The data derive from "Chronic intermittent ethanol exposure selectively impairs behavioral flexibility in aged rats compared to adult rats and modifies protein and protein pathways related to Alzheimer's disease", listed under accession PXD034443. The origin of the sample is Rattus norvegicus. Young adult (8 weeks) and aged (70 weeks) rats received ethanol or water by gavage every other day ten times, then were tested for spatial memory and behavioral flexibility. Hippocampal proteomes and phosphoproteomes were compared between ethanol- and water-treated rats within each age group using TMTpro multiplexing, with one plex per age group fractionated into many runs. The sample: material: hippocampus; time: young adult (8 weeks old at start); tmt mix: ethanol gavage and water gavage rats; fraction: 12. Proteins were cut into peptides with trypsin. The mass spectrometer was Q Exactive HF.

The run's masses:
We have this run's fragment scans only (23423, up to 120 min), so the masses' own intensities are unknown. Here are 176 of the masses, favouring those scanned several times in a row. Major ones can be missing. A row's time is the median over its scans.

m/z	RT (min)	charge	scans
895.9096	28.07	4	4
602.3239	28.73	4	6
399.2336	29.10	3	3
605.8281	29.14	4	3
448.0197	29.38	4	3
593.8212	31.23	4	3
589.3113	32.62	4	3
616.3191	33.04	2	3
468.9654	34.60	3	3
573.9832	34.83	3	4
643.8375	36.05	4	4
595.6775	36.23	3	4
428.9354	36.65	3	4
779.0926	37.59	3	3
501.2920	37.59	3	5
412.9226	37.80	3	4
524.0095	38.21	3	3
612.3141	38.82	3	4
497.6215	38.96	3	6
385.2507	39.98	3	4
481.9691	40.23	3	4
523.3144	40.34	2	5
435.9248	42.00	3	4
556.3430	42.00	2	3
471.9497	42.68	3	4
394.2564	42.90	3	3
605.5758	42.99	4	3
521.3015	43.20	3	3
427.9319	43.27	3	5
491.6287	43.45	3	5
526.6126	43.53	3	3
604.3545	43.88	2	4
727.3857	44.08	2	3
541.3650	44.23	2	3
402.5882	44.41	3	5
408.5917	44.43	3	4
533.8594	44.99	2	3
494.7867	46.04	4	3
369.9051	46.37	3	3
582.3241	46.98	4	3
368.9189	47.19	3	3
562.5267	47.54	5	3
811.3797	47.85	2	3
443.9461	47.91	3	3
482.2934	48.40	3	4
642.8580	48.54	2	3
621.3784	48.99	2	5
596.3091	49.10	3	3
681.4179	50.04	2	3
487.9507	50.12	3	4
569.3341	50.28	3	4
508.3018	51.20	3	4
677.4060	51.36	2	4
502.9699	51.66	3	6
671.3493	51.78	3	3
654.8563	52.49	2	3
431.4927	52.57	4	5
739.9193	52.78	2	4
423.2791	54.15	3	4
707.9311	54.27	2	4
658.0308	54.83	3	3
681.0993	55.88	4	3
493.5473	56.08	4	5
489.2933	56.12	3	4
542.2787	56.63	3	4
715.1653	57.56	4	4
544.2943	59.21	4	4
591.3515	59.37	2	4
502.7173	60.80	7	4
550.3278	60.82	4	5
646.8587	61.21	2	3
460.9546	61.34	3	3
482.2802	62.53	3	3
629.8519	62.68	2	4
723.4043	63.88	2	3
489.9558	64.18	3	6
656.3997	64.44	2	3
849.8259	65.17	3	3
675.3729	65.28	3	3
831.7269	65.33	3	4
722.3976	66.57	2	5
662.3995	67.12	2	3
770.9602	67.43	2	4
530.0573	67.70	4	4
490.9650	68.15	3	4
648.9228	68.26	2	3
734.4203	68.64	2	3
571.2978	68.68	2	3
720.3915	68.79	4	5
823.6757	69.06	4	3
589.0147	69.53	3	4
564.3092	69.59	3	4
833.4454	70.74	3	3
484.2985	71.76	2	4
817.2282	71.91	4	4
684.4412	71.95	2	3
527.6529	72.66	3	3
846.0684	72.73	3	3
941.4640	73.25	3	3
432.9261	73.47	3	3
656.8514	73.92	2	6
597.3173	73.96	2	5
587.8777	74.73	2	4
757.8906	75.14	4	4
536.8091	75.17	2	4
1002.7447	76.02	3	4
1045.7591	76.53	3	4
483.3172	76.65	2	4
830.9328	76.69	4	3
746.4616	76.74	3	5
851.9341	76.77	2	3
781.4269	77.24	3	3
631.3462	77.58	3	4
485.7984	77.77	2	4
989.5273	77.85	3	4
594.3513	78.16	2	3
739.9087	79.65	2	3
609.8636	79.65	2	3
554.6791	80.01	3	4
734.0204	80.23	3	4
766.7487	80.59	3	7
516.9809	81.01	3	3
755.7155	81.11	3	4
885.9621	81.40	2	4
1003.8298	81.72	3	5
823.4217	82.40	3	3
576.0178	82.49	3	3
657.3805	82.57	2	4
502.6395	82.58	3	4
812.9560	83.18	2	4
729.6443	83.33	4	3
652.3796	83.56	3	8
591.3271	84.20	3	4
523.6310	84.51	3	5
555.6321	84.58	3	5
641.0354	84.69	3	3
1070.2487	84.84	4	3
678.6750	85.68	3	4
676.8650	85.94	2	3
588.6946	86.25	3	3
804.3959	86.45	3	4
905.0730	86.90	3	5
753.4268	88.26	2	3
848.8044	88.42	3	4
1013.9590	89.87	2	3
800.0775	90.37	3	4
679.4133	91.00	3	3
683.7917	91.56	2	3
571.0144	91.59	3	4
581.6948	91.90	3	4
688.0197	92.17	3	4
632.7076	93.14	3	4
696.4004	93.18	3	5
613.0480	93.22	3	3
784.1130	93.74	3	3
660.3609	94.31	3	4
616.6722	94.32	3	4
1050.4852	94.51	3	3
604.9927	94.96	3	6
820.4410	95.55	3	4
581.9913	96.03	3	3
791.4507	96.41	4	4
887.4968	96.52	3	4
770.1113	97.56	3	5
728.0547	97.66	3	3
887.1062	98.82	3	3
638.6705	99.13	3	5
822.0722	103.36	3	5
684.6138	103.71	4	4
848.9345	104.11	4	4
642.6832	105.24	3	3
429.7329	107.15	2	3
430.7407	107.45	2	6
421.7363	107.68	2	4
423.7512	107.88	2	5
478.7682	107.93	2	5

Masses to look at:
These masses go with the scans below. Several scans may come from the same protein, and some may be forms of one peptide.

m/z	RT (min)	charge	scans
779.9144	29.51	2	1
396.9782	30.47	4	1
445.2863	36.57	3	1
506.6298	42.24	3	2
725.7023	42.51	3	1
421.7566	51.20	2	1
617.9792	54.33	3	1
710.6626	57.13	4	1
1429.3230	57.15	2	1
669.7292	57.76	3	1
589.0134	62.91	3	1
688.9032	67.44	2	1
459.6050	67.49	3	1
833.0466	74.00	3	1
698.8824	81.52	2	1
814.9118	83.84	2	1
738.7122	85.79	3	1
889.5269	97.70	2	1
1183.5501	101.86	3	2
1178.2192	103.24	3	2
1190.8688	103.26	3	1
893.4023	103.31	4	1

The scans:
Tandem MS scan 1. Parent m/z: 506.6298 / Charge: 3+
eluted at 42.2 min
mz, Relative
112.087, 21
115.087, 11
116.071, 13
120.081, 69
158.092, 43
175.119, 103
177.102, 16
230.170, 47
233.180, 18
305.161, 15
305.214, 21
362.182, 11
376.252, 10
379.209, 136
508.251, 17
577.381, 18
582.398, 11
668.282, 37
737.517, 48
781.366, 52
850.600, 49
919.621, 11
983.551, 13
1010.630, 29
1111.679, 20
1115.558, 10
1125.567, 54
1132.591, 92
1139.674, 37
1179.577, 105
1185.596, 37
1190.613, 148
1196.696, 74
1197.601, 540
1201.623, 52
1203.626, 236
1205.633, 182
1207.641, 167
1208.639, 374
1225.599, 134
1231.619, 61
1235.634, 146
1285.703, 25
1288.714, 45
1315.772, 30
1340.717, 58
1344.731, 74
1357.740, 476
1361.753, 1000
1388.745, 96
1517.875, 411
Proposed peptides:
1) [TMTpro]-K[TMTpro]IC[Carbamidomethyl]EGFR 0.90
From: V-type proton ATPase 116 kDa subunit a 1 (Atp6v0a1, P25286)
Assignments:
175.12,y1
379.21,y3
508.25,y4
668.28,y5
781.37,y6
737.52,b1
850.60,b2
1010.63,b3
1139.67,b4
1196.70,b5
158.09,y1-NH3
305.16,y2-NH3
362.18,y3-NH3
1111.68,a4
1517.88,parent
112.09,imm R-NH3
120.08,imm F
305.21,whole tag

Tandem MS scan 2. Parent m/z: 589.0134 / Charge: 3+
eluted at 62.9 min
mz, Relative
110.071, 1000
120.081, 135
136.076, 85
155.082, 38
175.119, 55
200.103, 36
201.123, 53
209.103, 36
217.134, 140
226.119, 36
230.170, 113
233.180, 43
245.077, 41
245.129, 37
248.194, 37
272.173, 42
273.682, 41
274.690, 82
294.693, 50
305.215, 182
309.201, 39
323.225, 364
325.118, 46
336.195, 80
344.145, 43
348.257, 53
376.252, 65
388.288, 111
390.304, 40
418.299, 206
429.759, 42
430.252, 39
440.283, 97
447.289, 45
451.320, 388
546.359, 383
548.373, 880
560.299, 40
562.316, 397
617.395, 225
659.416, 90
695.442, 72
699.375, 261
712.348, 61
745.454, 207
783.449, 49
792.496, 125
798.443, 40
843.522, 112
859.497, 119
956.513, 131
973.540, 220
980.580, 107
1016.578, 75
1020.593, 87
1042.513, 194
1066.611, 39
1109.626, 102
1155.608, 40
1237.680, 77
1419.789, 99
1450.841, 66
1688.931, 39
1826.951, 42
Proposed peptides:
1) [TMTpro]-LQAQNNPFPK[TMTpro] 0.99
From: Mitochondrial glutathione transporter SLC25A40 (Slc25a40, Q498U3)
Assignments:
451.32,y1
548.37,y2
274.69,y2++
695.44,y3
792.50,y4
418.30,b1
546.36,b2
617.40,b3
745.45,b4
859.50,b5
973.54,b6
956.51,b6-NH3
390.30,a1
120.08,imm F
305.22,whole tag

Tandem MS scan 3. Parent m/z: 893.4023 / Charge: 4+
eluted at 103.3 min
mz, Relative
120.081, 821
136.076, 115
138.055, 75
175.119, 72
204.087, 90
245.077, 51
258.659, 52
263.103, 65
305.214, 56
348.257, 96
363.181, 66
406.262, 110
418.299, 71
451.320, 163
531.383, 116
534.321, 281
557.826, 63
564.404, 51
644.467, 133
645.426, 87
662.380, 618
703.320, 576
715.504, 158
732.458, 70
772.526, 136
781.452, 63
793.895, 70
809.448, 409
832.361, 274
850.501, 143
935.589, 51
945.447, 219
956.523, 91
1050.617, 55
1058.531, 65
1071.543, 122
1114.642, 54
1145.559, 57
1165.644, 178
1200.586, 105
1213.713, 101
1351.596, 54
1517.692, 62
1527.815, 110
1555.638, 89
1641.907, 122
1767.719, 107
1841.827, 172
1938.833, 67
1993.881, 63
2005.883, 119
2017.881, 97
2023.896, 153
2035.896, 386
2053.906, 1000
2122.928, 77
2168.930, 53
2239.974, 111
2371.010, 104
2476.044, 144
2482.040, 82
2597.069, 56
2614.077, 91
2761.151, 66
Proposed peptides:
1) [TMTpro]-TQQFFDEMADPDLLEESSSLLEPNEMGR, carrying a calcium ion in place of two protons (+37.947 Da) at an undetermined site 0.90
From: V-type proton ATPase 116 kDa subunit a 1 (Atp6v0a1, P25286)
Assignments:
175.12,y1
363.18,y3
703.32,y6
832.36,y7
945.45,y8
1058.53,y9
1145.56,y10
2053.91,y18
2168.93,y19
2239.97,y20
2371.01,y21
406.26,b1
534.32,b2
662.38,b3
809.45,b4
956.52,b5
1071.54,b6
1200.59,b7
1517.69,b10
1767.72,b12
1993.88,b14
2122.93,b15
1938.83,y17-H2O
2035.90,y18-H2O
2482.04,y22-H2O
2597.07,y23-H2O
781.45,a4
245.08,internal DE
263.10,internal FD
120.08,imm F
305.21,whole tag

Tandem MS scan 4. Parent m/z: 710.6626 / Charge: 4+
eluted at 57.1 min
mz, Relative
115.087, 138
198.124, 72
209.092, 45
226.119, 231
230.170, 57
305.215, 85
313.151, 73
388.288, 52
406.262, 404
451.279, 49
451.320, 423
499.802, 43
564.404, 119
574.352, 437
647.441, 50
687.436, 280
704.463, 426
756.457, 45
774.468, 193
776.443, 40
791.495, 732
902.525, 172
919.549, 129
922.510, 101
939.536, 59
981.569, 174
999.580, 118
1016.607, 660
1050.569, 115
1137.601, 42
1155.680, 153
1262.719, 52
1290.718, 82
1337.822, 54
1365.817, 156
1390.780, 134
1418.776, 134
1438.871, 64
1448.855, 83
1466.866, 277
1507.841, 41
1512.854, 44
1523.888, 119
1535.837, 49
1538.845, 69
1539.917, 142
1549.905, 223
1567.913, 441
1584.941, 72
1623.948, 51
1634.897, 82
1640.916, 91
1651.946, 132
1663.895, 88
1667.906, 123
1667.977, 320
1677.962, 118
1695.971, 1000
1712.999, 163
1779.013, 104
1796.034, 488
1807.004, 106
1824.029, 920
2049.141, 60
Proposed peptides:
1) [TMTpro]-TPALSPQRPLTTQQPQSGT[Dehydrated]LK[TMTpro] 0.90
From: Synapsin-2 (Syn2, Q63537)
Assignments:
451.32,y1
564.40,y2
647.44,y3
704.46,y4
791.50,y5
919.55,y6
1016.61,y7
406.26,b1
574.35,b3
687.44,b4
774.47,b5
999.58,b7
1155.68,b8
1365.82,b10
1466.87,b11
1567.91,b12
1695.97,b13
1824.03,b14
2049.14,b16
902.53,y6-NH3
451.28,y6-H2O++
499.80,y7-H2O++
756.46,b5-H2O
981.57,b7-H2O
1448.86,b11-H2O
1549.91,b12-H2O
1677.96,b13-H2O
1807.00,b14-NH3
1337.82,a10
1438.87,a11
1539.92,a12
1667.98,a13
1796.03,a14
198.12,internal PQ-CO
226.12,internal PQ
313.15,internal SPQ
305.22,whole tag

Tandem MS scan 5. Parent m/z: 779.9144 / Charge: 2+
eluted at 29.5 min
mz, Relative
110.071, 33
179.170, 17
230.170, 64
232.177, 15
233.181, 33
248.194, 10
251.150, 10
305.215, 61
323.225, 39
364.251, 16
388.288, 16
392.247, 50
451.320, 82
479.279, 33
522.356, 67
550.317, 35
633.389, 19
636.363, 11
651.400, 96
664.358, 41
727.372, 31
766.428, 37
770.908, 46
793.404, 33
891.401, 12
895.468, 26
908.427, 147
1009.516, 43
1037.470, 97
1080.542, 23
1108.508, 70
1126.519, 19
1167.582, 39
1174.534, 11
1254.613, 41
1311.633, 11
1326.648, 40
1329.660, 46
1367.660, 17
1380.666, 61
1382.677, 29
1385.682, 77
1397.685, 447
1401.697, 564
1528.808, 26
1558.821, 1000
Proposed peptides:
1) [TMTpro]-SSANEDEAK[TMTpro] 0.99
From: Synapsin-2 (Syn2, Q63537)
Assignments:
451.32,y1
522.36,y2
651.40,y3
766.43,y4
895.47,y5
1009.52,y6
1080.54,y7
1167.58,y8
392.25,b1
479.28,b2
550.32,b3
664.36,b4
793.40,b5
908.43,b6
1037.47,b7
1108.51,b8
633.39,y3-H2O
891.40,b6-NH3
364.25,a1
636.36,a4
770.91,parent-H2O++
1558.82,parent
305.22,whole tag

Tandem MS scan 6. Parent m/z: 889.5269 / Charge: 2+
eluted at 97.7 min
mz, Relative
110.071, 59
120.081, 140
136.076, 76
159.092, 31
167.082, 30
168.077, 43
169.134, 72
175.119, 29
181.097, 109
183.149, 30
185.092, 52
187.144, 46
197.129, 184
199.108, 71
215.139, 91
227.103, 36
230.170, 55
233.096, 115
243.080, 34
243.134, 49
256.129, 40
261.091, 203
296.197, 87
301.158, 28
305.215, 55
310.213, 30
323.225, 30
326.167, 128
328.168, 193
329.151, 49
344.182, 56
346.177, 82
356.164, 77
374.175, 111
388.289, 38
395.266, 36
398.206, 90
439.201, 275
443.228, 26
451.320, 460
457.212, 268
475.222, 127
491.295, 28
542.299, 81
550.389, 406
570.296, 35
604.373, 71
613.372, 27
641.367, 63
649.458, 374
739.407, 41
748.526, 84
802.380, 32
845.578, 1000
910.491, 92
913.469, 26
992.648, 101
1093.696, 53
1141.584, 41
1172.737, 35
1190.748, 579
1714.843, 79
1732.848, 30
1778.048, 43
Proposed peptides:
1) EMLTLPTFPVVVK[TMTpro] 0.99
From: Synapsin-2 (Syn2, Q63537)
Assignments:
451.32,y1
550.39,y2
649.46,y3
748.53,y4
845.58,y5
992.65,y6
1093.70,y7
1190.75,y8
261.09,b2
374.18,b3
475.22,b4
1172.74,y8-H2O
243.08,b2-H2O
356.16,b3-H2O
457.21,b4-H2O
570.30,b5-H2O
233.10,a2
346.18,a3
1778.05,parent
169.13,internal PV-CO
181.10,internal PT-H2O
187.14,internal LT-CO
197.13,internal PV
199.11,internal PT
215.14,internal LT
296.20,internal PVV
395.27,internal PVVV
443.23,internal PTFP
542.30,internal PTFPV
641.37,internal PTFPVV
120.08,imm F
305.22,whole tag

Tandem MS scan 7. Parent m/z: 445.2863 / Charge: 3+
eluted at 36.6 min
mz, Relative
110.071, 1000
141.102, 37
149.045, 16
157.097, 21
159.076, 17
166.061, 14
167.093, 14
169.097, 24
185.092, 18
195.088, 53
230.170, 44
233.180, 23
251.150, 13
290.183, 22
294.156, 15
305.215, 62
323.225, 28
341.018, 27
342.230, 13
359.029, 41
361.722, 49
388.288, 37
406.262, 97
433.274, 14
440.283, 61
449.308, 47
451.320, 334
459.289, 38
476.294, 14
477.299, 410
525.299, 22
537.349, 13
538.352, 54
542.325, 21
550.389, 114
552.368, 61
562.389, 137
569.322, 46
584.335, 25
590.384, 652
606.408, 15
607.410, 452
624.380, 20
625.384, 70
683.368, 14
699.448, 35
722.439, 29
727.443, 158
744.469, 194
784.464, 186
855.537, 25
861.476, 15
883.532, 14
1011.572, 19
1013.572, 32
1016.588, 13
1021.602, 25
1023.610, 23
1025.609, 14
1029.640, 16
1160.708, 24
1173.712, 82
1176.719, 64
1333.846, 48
Proposed peptides:
1) [TMTpro]-TALHGVK[TMTpro] 0.99
From: Apoptotic chromatin condensation inducer in the nucleus (Acin1, E9PST5)
Assignments:
451.32,y1
550.39,y2
607.41,y3
744.47,y4
406.26,b1
477.30,b2
590.38,b3
727.44,b4
784.46,b5
883.53,b6
459.29,b2-H2O
449.31,a2
562.39,a3
699.45,a4
855.54,a6
1333.85,parent
157.10,internal GV
167.09,internal HG-CO
195.09,internal HG
251.15,internal LH
294.16,internal HGV
110.07,imm H
305.22,whole tag

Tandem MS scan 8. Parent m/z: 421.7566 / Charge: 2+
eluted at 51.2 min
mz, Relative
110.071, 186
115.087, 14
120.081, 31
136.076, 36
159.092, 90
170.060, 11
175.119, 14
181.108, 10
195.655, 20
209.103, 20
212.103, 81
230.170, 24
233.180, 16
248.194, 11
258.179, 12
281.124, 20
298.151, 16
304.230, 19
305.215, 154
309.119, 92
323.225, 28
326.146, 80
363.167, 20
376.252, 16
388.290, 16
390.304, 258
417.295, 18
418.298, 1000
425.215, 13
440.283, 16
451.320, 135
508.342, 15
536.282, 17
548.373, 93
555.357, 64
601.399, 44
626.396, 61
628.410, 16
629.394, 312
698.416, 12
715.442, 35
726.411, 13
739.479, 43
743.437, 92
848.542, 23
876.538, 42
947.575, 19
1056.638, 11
Proposed peptides: unknown

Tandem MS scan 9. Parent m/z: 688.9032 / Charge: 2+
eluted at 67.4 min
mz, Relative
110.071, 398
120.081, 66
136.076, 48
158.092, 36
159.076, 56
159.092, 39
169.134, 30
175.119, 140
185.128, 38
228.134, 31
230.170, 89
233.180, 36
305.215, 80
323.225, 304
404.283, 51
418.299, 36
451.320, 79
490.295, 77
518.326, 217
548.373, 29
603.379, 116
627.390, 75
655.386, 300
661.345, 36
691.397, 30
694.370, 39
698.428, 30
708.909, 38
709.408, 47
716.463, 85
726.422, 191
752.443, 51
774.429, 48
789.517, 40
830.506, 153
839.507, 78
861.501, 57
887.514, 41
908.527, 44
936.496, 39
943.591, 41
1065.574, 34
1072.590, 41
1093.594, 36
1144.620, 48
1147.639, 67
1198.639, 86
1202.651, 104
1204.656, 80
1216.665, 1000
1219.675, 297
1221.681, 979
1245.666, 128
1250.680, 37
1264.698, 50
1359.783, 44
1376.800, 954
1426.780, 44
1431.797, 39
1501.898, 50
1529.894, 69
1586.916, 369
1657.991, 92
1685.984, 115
Proposed peptides:
1) [TMTpro]-GQILNIQMR 0.90
From: Lupus La protein homolog (Ssb, P38656)
Assignments:
175.12,y1
661.35,y5
774.43,y6
887.51,y7
490.30,b2
603.38,b3
716.46,b4
830.51,b5
943.59,b6
158.09,y1-NH3
1376.80,parent
305.22,whole tag

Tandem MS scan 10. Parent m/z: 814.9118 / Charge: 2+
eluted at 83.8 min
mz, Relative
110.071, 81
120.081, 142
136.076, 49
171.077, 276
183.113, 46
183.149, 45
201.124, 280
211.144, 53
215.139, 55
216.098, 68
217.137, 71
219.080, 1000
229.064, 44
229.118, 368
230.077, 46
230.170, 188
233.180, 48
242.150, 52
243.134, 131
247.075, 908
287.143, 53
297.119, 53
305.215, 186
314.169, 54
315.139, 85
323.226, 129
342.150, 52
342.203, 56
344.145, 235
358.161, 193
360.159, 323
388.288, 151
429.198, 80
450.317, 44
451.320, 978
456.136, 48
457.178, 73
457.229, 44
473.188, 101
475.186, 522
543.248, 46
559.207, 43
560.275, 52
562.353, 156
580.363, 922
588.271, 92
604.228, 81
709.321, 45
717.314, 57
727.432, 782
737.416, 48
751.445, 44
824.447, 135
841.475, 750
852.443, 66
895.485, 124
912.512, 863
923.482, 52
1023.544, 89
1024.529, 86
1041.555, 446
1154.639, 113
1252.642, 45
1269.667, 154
Proposed peptides:
1) DMIDLEANFEK[TMTpro] 0.99
From: V-type proton ATPase 116 kDa subunit a 1 (Atp6v0a1, P25286)
Assignments:
451.32,y1
580.36,y2
727.43,y3
841.48,y4
912.51,y5
1041.56,y6
1154.64,y7
1269.67,y8
247.08,b2
360.16,b3
475.19,b4
588.27,b5
717.31,b6
562.35,y2-H2O
824.45,y4-NH3
895.49,y5-NH3
1023.54,y6-H2O
1024.53,y6-NH3
1252.64,y8-NH3
229.06,b2-H2O
342.15,b3-H2O
457.18,b4-H2O
219.08,a2
560.28,a5
201.12,internal ID-CO
215.14,internal LE-CO
229.12,internal ID
243.13,internal LE
314.17,internal LEA
342.20,internal IDL
358.16,internal DLE
429.20,internal DLEA
120.08,imm F
305.22,whole tag

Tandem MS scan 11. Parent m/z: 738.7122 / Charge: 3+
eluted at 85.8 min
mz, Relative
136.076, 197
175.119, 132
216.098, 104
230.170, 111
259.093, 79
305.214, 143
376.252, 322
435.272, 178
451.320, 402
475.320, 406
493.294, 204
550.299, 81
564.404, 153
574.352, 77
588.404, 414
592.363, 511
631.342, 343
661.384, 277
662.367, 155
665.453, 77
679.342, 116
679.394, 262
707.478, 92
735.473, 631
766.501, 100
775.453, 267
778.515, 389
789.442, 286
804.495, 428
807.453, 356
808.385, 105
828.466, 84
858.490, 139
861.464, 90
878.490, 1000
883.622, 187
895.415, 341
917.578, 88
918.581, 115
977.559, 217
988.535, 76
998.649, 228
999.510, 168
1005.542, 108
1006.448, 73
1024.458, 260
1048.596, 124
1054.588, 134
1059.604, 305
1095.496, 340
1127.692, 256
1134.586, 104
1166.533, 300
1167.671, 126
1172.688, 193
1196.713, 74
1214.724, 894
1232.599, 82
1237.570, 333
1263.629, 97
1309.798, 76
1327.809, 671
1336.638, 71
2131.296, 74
Proposed peptides:
1) [TMTpro]-TSVSQAVAAAESEEDFLR 0.99
From: Tubulin polyglutamylase complex subunit 1 (Tpgs1, D4A463)
Assignments:
175.12,y1
435.27,y3
550.30,y4
679.34,y5
808.39,y6
895.42,y7
1024.46,y8
1095.50,y9
1166.53,y10
1237.57,y11
1336.64,y12
493.29,b2
592.36,b3
679.39,b4
807.45,b5
878.49,b6
977.56,b7
1048.60,b8
1006.45,y8-H2O
574.35,b3-H2O
661.38,b4-H2O
789.44,b5-H2O
861.46,b6-NH3
305.21,whole tag

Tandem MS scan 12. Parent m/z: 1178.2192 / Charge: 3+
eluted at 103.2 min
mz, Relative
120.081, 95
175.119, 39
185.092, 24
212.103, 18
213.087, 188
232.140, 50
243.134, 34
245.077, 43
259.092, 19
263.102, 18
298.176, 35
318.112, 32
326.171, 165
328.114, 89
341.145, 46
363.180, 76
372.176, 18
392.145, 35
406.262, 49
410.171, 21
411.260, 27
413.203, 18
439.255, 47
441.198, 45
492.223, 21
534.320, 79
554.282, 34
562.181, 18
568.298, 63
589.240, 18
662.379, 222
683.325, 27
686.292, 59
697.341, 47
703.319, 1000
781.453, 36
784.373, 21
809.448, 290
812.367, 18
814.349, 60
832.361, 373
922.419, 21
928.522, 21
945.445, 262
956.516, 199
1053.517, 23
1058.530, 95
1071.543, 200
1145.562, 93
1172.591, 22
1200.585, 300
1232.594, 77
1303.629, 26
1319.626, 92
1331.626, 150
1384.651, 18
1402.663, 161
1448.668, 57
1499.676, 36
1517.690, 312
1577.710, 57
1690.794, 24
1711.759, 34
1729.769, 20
Against scan 3, the neutral mass is about 37.94 Da lighter. Shared peaks include that scan's b10, y1, y3, y6, y7, y8, y9 and y10. Moved by the same mass: that scan's b12 to 1729.77.
Proposed peptides:
1) [TMTpro]-TQQFFDEMADPDLLEESSSLLEPNEMGR 0.99
From: V-type proton ATPase 116 kDa subunit a 1 (Atp6v0a1, P25286)
Assignments:
175.12,y1
232.14,y2
363.18,y3
492.22,y4
703.32,y6
832.36,y7
945.45,y8
1058.53,y9
1145.56,y10
1232.59,y11
1319.63,y12
1448.67,y13
1577.71,y14
1690.79,y15
406.26,b1
534.32,b2
662.38,b3
809.45,b4
956.52,b5
1071.54,b6
1200.59,b7
1331.63,b8
1402.66,b9
1517.69,b10
1729.77,b12
589.24,y5-NH3
686.29,y6-NH3
814.35,y7-H2O
1384.65,b9-H2O
1499.68,b10-H2O
1711.76,b12-H2O
781.45,a4
928.52,a5
1172.59,a7
1303.63,a8
185.09,internal DP-CO
212.10,internal PN
213.09,internal DP
243.13,internal LE
245.08,internal DE
259.09,internal EE
263.10,internal FD
318.11,internal MAD
326.17,internal PDL
328.11,internal DPD
341.15,internal EPN
372.18,internal LEE
392.15,internal FDE
410.17,internal FFD
439.26,internal PDLL
441.20,internal DPDL
568.30,internal PDLLE
697.34,internal PDLLEE
120.08,imm F

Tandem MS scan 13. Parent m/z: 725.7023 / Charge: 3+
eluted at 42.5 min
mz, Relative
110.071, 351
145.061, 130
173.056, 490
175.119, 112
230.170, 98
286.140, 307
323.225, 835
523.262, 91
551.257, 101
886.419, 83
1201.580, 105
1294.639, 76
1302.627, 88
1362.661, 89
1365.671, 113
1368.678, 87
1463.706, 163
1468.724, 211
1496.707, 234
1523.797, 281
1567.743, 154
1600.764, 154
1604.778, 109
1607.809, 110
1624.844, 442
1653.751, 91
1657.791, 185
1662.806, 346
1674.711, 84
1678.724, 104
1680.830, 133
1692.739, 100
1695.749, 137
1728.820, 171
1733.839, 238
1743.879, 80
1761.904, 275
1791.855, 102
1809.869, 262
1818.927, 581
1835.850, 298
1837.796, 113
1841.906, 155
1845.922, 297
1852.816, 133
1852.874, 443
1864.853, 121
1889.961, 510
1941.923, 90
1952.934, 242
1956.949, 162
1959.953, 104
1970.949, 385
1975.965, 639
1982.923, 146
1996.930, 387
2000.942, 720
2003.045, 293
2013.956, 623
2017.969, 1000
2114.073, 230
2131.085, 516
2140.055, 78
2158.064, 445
Proposed peptides: no reliable match

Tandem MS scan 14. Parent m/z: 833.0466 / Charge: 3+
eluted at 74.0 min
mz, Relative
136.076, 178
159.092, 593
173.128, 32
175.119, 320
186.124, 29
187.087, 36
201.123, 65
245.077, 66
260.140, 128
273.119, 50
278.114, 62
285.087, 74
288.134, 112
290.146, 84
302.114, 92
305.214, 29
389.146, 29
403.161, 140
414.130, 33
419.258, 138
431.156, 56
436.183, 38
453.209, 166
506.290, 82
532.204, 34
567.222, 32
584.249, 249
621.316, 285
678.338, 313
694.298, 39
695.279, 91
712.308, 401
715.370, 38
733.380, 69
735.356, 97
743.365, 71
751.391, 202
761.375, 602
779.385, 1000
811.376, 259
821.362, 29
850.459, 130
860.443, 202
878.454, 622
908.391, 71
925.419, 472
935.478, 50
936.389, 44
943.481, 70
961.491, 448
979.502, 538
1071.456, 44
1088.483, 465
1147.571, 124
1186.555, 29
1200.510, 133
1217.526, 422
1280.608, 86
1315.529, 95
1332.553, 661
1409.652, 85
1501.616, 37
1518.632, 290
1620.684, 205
Proposed peptides:
1) [TMTpro]-NSDGTVTWDEYNVQMYDR 0.99
From: Reticulocalbin-2 (Rcn2, Q62703)
Assignments:
175.12,y1
290.15,y2
453.21,y3
584.25,y4
712.31,y5
811.38,y6
925.42,y7
1088.48,y8
1217.53,y9
1332.55,y10
1518.63,y11
419.26,b1
506.29,b2
621.32,b3
678.34,b4
779.39,b5
878.45,b6
979.50,b7
1280.61,b9
1409.65,b10
273.12,y2-NH3
436.18,y3-NH3
567.22,y4-NH3
694.30,y5-H2O
695.28,y5-NH3
908.39,y7-NH3
1071.46,y8-NH3
1200.51,y9-NH3
1315.53,y10-NH3
1501.62,y11-NH3
761.38,b5-H2O
860.44,b6-H2O
961.49,b7-H2O
1147.57,b8-H2O
751.39,a5
850.46,a6
173.13,internal TV-CO
201.12,internal TV
245.08,internal DE
260.14,internal TW-CO
278.11,internal YN
288.13,internal TW
302.11,internal WD
403.16,internal TWD
431.16,internal WDE
532.20,internal TWDE
136.08,imm Y
159.09,imm W
305.21,whole tag

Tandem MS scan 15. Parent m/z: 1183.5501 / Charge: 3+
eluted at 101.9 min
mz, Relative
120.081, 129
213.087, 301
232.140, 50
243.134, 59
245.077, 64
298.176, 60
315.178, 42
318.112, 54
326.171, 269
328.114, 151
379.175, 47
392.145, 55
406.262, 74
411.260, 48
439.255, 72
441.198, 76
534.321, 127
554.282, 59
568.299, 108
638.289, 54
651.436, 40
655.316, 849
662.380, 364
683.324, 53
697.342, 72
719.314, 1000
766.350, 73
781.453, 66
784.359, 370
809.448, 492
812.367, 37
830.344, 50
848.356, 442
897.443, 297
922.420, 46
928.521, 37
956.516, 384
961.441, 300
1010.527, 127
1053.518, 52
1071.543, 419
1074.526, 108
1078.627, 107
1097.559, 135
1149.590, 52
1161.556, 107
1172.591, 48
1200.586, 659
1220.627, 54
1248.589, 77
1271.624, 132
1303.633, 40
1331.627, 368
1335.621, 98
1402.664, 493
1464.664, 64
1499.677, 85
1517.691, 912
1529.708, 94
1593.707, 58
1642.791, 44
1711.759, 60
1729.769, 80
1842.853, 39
Compared with scan 12, this peptide measures about 15.99 Da heavier. The peaks in common include that scan's b5, b6, b7, b8, b9, b10, b12 and y2. Shifted by that mass: scan 12's y3 to 379.18, y6 to 719.31, y7 to 848.36, y8 to 961.44, y9 to 1074.53.
Proposed peptides:
1) [TMTpro]-TQQFFDEMADPDLLEESSSLLEPNEM[Oxidation]GR 0.99
From: V-type proton ATPase 116 kDa subunit a 1 (Atp6v0a1, P25286)
Assignments:
232.14,y2
379.18,y3
719.31,y6
848.36,y7
961.44,y8
1074.53,y9
1161.56,y10
1248.59,y11
1335.62,y12
1464.66,y13
1593.71,y14
406.26,b1
534.32,b2
662.38,b3
809.45,b4
956.52,b5
1071.54,b6
1200.59,b7
1331.63,b8
1402.66,b9
1517.69,b10
1729.77,b12
1842.85,b13
315.18,y3-CH4SO
655.32,y6-CH4SO
784.36,y7-CH4SO
830.34,y7-H2O
897.44,y8-CH4SO
1010.53,y9-CH4SO
1097.56,y10-CH4SO
1271.62,y12-CH4SO
1529.71,y14-CH4SO
1642.79,y15-CH4SO
1499.68,b10-H2O
1711.76,b12-H2O
781.45,a4
928.52,a5
1172.59,a7
1303.63,a8
213.09,internal DP
243.13,internal LE
245.08,internal DE
318.11,internal MAD
326.17,internal PDL
328.11,internal DPD
392.15,internal FDE
439.26,internal PDLL
441.20,internal DPDL
568.30,internal PDLLE
697.34,internal PDLLEE
120.08,imm F

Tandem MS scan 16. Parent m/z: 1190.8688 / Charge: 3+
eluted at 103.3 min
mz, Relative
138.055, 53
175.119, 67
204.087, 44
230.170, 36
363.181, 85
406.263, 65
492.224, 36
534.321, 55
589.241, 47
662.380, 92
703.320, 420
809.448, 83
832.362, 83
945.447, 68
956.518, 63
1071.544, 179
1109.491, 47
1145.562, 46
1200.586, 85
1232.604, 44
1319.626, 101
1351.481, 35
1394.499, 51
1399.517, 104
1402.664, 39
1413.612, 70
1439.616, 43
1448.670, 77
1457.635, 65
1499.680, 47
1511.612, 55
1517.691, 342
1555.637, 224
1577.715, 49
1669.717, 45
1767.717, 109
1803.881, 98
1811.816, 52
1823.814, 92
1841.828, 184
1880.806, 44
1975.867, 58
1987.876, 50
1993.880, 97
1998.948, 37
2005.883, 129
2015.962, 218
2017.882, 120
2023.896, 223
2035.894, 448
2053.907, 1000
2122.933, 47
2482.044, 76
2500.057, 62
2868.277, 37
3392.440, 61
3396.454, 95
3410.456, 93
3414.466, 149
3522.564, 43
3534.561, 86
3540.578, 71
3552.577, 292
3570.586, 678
The same neutral mass as scan 3, in a different charge state and at about the same time. Recurring here: scan 3's b15, y1, y3, y6, y7, y8, y10 and y18.
Proposed peptides:
1) [TMTpro]-TQQFFDEMADPDLLEESSSLLEPNEMGR and a calcium ion in place of two protons (+37.947 Da), position not fixed by the fragments 0.90
From: V-type proton ATPase 116 kDa subunit a 1 (Atp6v0a1, P25286)
Assignments:
175.12,y1
363.18,y3
492.22,y4
703.32,y6
832.36,y7
945.45,y8
1145.56,y10
1232.60,y11
1319.63,y12
1448.67,y13
1577.72,y14
1803.88,y16
2053.91,y18
2500.06,y22
406.26,b1
534.32,b2
662.38,b3
809.45,b4
956.52,b5
1071.54,b6
1200.59,b7
1402.66,b9
1517.69,b10
1767.72,b12
1880.81,b13
1993.88,b14
2122.93,b15
2868.28,b22
3396.45,b27
589.24,y5-NH3
2035.89,y18-H2O
2482.04,y22-H2O
1499.68,b10-H2O
1975.87,b14-H2O
3570.59,parent

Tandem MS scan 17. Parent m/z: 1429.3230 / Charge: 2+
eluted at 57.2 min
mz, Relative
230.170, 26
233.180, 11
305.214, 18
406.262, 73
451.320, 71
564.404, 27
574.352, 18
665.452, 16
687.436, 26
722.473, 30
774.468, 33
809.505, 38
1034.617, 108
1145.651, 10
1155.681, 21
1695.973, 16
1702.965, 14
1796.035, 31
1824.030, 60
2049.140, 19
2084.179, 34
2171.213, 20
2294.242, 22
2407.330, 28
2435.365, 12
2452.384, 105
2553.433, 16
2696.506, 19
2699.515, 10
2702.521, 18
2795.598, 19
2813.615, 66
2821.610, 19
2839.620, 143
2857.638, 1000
Against scan 4, the neutral mass is about 18.01 Da heavier. Recurring here: that scan's b4, b5, b8, b13, b14, b16, y1 and y2. Moved by the same mass: scan 4's y3 to 665.45, y4 to 722.47, y5 to 809.51, y7 to 1034.62.
Proposed peptides:
1) [TMTpro]-TPALSPQRPLTTQQPQSGTLK[TMTpro] 0.99
From: Synapsin-2 (Syn2, Q63537)
Assignments:
451.32,y1
564.40,y2
665.45,y3
722.47,y4
809.51,y5
1034.62,y7
1702.97,y13
2084.18,y16
2171.21,y17
2452.38,y20
406.26,b1
574.35,b3
687.44,b4
774.47,b5
1155.68,b8
1695.97,b13
1824.03,b14
2049.14,b16
2294.24,b19
2407.33,b20
1145.65,y8-NH3
2435.37,y20-NH3
1796.04,a14
2857.64,parent
305.21,whole tag

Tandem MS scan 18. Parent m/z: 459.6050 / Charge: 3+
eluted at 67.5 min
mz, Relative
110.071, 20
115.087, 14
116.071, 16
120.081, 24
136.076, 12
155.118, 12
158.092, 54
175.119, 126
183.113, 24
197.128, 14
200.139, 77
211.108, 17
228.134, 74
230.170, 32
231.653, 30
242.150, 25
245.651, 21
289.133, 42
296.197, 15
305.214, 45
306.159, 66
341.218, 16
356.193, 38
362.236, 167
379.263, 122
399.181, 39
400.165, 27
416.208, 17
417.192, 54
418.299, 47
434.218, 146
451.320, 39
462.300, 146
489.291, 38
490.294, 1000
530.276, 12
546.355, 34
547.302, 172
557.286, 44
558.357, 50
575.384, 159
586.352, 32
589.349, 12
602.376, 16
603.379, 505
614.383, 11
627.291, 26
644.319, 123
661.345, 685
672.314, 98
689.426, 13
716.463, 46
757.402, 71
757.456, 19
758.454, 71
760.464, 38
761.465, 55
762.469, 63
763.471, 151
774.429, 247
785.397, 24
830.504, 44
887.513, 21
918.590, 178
The same neutral mass as scan 9, in a different charge state and at about the same time. The peaks in common include that scan's b2, b3, b4, b5, y1, y5, y6 and y7.
Proposed peptides:
1) [TMTpro]-GQILNIQMR 0.99
From: Lupus La protein homolog (Ssb, P38656)
Assignments:
175.12,y1
306.16,y2
434.22,y3
547.30,y4
661.35,y5
774.43,y6
887.51,y7
362.24,b1
490.29,b2
603.38,b3
716.46,b4
830.50,b5
158.09,y1-NH3
289.13,y2-NH3
416.21,y3-H2O
417.19,y3-NH3
530.28,y4-NH3
644.32,y5-NH3
757.40,y6-NH3
586.35,b3-NH3
462.30,a2
575.38,a3
200.14,internal LN-CO
228.13,internal LN
242.15,internal QI
341.22,internal ILN
356.19,internal NIQ
305.21,whole tag

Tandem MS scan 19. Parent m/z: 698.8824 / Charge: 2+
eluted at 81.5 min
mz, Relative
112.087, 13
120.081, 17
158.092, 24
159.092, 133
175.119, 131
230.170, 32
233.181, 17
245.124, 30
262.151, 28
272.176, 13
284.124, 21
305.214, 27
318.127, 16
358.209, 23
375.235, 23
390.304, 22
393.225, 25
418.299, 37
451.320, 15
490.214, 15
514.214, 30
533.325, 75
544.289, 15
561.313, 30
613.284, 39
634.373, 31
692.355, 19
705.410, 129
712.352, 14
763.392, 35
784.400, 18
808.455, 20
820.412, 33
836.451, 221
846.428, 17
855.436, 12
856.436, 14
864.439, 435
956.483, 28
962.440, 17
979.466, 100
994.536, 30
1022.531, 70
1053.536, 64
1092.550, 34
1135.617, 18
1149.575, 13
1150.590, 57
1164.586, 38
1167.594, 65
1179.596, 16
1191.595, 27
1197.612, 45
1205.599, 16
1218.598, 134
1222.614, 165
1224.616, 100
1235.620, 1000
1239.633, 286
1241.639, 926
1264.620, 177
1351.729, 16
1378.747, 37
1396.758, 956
Proposed peptides:
1) [TMTpro]-LDTAMWLSR 0.99
From: Transmembrane protein 33 (Tmem33, Q9Z142)
Assignments:
175.12,y1
262.15,y2
375.24,y3
561.31,y4
692.36,y5
763.39,y6
864.44,y7
979.47,y8
418.30,b1
533.33,b2
634.37,b3
705.41,b4
836.45,b5
1022.53,b6
1135.62,b7
158.09,y1-NH3
245.12,y2-NH3
358.21,y3-NH3
544.29,y4-NH3
846.43,y7-H2O
962.44,y8-NH3
390.30,a1
808.46,a5
994.54,a6
1396.76,parent
490.21,internal TAMW
112.09,imm R-NH3
159.09,imm W
305.21,whole tag

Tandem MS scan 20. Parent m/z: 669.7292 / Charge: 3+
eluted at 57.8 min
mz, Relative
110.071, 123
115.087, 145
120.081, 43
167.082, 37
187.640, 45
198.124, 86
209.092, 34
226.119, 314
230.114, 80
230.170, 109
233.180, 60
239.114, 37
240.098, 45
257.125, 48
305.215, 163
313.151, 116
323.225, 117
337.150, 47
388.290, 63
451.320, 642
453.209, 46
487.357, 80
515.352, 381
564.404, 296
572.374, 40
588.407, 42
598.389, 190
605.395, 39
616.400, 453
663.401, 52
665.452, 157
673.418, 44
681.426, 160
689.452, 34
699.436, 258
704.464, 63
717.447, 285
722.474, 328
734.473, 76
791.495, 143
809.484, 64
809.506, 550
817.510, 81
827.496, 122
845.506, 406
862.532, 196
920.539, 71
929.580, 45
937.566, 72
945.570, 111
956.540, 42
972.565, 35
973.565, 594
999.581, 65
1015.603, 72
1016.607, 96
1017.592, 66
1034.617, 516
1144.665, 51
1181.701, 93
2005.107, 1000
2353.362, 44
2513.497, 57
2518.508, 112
Against scan 17, the neutral mass is about 850.47 Da lighter. The peaks in common include that scan's y1, y2, y3, y4, y5 and y7. Moved by the same mass: scan 17's b13 to 845.51 (b5 here), b14 to 973.57 (b6 here).
Proposed peptides:
1) [TMTpro]-PLTTQQPQSGTLK[TMTpro] 0.99
From: Synapsin-2 (Syn2, Q63537)
Assignments:
451.32,y1
564.40,y2
665.45,y3
722.47,y4
809.51,y5
937.57,y6
1034.62,y7
515.35,b2
616.40,b3
717.45,b4
845.51,b5
973.57,b6
704.46,y4-H2O
791.50,y5-H2O
920.54,y6-NH3
1016.61,y7-H2O
1017.59,y7-NH3
1144.67,y8-H2O
598.39,b3-H2O
699.44,b4-H2O
827.50,b5-H2O
956.54,b6-NH3
487.36,a2
588.41,a3
689.45,a4
817.51,a5
945.57,a6
198.12,internal QP-CO
226.12,internal QP
230.11,internal TQ
257.13,internal QQ
313.15,internal PQS
305.22,whole tag

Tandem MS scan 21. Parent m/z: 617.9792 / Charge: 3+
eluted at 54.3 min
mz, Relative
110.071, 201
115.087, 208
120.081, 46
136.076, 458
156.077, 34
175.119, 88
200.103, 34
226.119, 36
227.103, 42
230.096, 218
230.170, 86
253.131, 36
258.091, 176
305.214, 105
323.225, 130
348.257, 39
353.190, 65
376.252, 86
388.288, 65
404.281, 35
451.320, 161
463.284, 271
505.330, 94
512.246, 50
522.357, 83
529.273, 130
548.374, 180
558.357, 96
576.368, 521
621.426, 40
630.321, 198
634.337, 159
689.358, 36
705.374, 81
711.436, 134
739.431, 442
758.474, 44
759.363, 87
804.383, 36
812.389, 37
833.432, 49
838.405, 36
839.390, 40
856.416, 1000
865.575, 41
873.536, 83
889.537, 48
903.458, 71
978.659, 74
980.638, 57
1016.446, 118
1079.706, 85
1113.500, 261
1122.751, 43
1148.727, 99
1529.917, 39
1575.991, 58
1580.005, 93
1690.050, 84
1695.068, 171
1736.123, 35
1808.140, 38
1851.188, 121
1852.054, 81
Proposed peptides:
1) [TMTpro]-ASLYPC[Carbamidomethyl]PETPQER 0.99
From: V-type proton ATPase 116 kDa subunit a 1 (Atp6v0a1, P25286)
Assignments:
175.12,y1
529.27,y4
630.32,y5
759.36,y6
856.42,y7
1016.45,y8
1113.50,y9
376.25,b1
463.28,b2
576.37,b3
739.43,b4
512.25,y4-NH3
838.41,y7-H2O
839.39,y7-NH3
558.36,b3-H2O
348.26,a1
548.37,a3
711.44,a4
226.12,internal PQ
227.10,internal PE
230.10,internal PC[Carbamidomethyl]-CO
258.09,internal PC[Carbamidomethyl]
136.08,imm Y
305.21,whole tag

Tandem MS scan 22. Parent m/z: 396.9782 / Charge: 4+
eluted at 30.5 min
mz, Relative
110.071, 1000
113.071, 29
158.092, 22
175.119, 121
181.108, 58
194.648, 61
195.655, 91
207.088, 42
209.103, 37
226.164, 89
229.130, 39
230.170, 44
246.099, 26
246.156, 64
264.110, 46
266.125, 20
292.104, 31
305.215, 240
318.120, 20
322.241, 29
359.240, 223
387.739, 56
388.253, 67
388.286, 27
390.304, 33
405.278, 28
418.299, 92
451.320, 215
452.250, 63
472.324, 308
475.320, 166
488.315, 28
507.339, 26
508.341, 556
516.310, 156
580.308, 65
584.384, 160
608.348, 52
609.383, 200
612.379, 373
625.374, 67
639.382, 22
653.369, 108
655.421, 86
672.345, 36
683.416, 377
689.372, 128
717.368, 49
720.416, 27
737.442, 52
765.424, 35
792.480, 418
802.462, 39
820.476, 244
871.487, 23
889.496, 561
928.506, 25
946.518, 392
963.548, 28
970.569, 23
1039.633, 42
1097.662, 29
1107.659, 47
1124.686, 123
Proposed peptides:
1) [TMTpro]-IGHAHS[Dehydrated]GMGK[TMTpro] 0.90
From: Synapsin-2 (Syn2, Q63537)
Assignments:
451.32,y1
226.16,y1++
508.34,y2
639.38,y3
765.42,y5
418.30,b1
475.32,b2
612.38,b3
683.42,b4
820.48,b5
889.50,b6
946.52,b7
802.46,b5-H2O
871.49,b6-H2O
928.51,b7-H2O
390.30,a1
584.38,a3
655.42,a4
792.48,a5
181.11,internal HA-CO
207.09,internal HS[Dehydrated]
209.10,internal HA
246.10,internal HS[Dehydrated]G-H2O
264.11,internal HS[Dehydrated]G
266.13,internal GHA
110.07,imm H
305.22,whole tag

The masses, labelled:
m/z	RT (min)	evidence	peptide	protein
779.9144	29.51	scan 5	[TMTpro]-SSANEDEAK[TMTpro]	Syn2
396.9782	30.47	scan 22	[TMTpro]-IGHAHS[Dehydrated]GMGK[TMTpro]	Syn2
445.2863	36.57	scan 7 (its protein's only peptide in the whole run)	[TMTpro]-TALHGVK[TMTpro]	Acin1 (rests on one peptide)
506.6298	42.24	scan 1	[TMTpro]-K[TMTpro]IC[Carbamidomethyl]EGFR	Atp6v0a1
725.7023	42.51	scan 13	unknown	-
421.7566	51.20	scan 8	unknown	-
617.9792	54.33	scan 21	[TMTpro]-ASLYPC[Carbamidomethyl]PETPQER	Atp6v0a1
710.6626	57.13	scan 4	[TMTpro]-TPALSPQRPLTTQQPQSGT[Dehydrated]LK[TMTpro]	Syn2
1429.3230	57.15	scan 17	[TMTpro]-TPALSPQRPLTTQQPQSGTLK[TMTpro]	Syn2
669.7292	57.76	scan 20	[TMTpro]-PLTTQQPQSGTLK[TMTpro]	Syn2
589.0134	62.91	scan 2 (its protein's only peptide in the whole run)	[TMTpro]-LQAQNNPFPK[TMTpro]	Slc25a40 (rests on one peptide)
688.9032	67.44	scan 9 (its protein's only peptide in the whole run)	[TMTpro]-GQILNIQMR	Ssb (rests on one peptide)
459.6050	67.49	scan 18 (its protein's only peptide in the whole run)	[TMTpro]-GQILNIQMR	Ssb (rests on one peptide)
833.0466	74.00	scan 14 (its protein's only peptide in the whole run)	[TMTpro]-NSDGTVTWDEYNVQMYDR	Rcn2 (rests on one peptide)
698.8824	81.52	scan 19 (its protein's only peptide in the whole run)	[TMTpro]-LDTAMWLSR	Tmem33 (rests on one peptide)
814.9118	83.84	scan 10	DMIDLEANFEK[TMTpro]	Atp6v0a1
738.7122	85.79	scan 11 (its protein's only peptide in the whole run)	[TMTpro]-TSVSQAVAAAESEEDFLR	Tpgs1 (rests on one peptide)
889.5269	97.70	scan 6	EMLTLPTFPVVVK[TMTpro]	Syn2
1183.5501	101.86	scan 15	[TMTpro]-TQQFFDEMADPDLLEESSSLLEPNEM[Oxidation]GR	Atp6v0a1
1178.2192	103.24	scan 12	[TMTpro]-TQQFFDEMADPDLLEESSSLLEPNEMGR	Atp6v0a1
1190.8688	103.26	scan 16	[TMTpro]-TQQFFDEMADPDLLEESSSLLEPNEMGR, carrying a calcium ion in place of two protons (+37.947 Da) at an undetermined site	Atp6v0a1
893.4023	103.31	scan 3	[TMTpro]-TQQFFDEMADPDLLEESSSLLEPNEMGR plus a calcium ion in place of two protons (+37.947 Da), site not determined	Atp6v0a1

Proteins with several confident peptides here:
- Scans 1, 3, 10, 12, 15, 16 and 21: 4 peptides of V-type proton ATPase 116 kDa subunit a 1 (Atp6v0a1, P25286). These scans cover residues 93-103, 135-162 and 235-254 of its 838 residues.
- Scans 4, 5, 6, 17, 20 and 22: 5 peptides of Synapsin-2 (Syn2, Q63537). These scans cover residues 258-280, 422-442 and 561-569 of its 586 residues.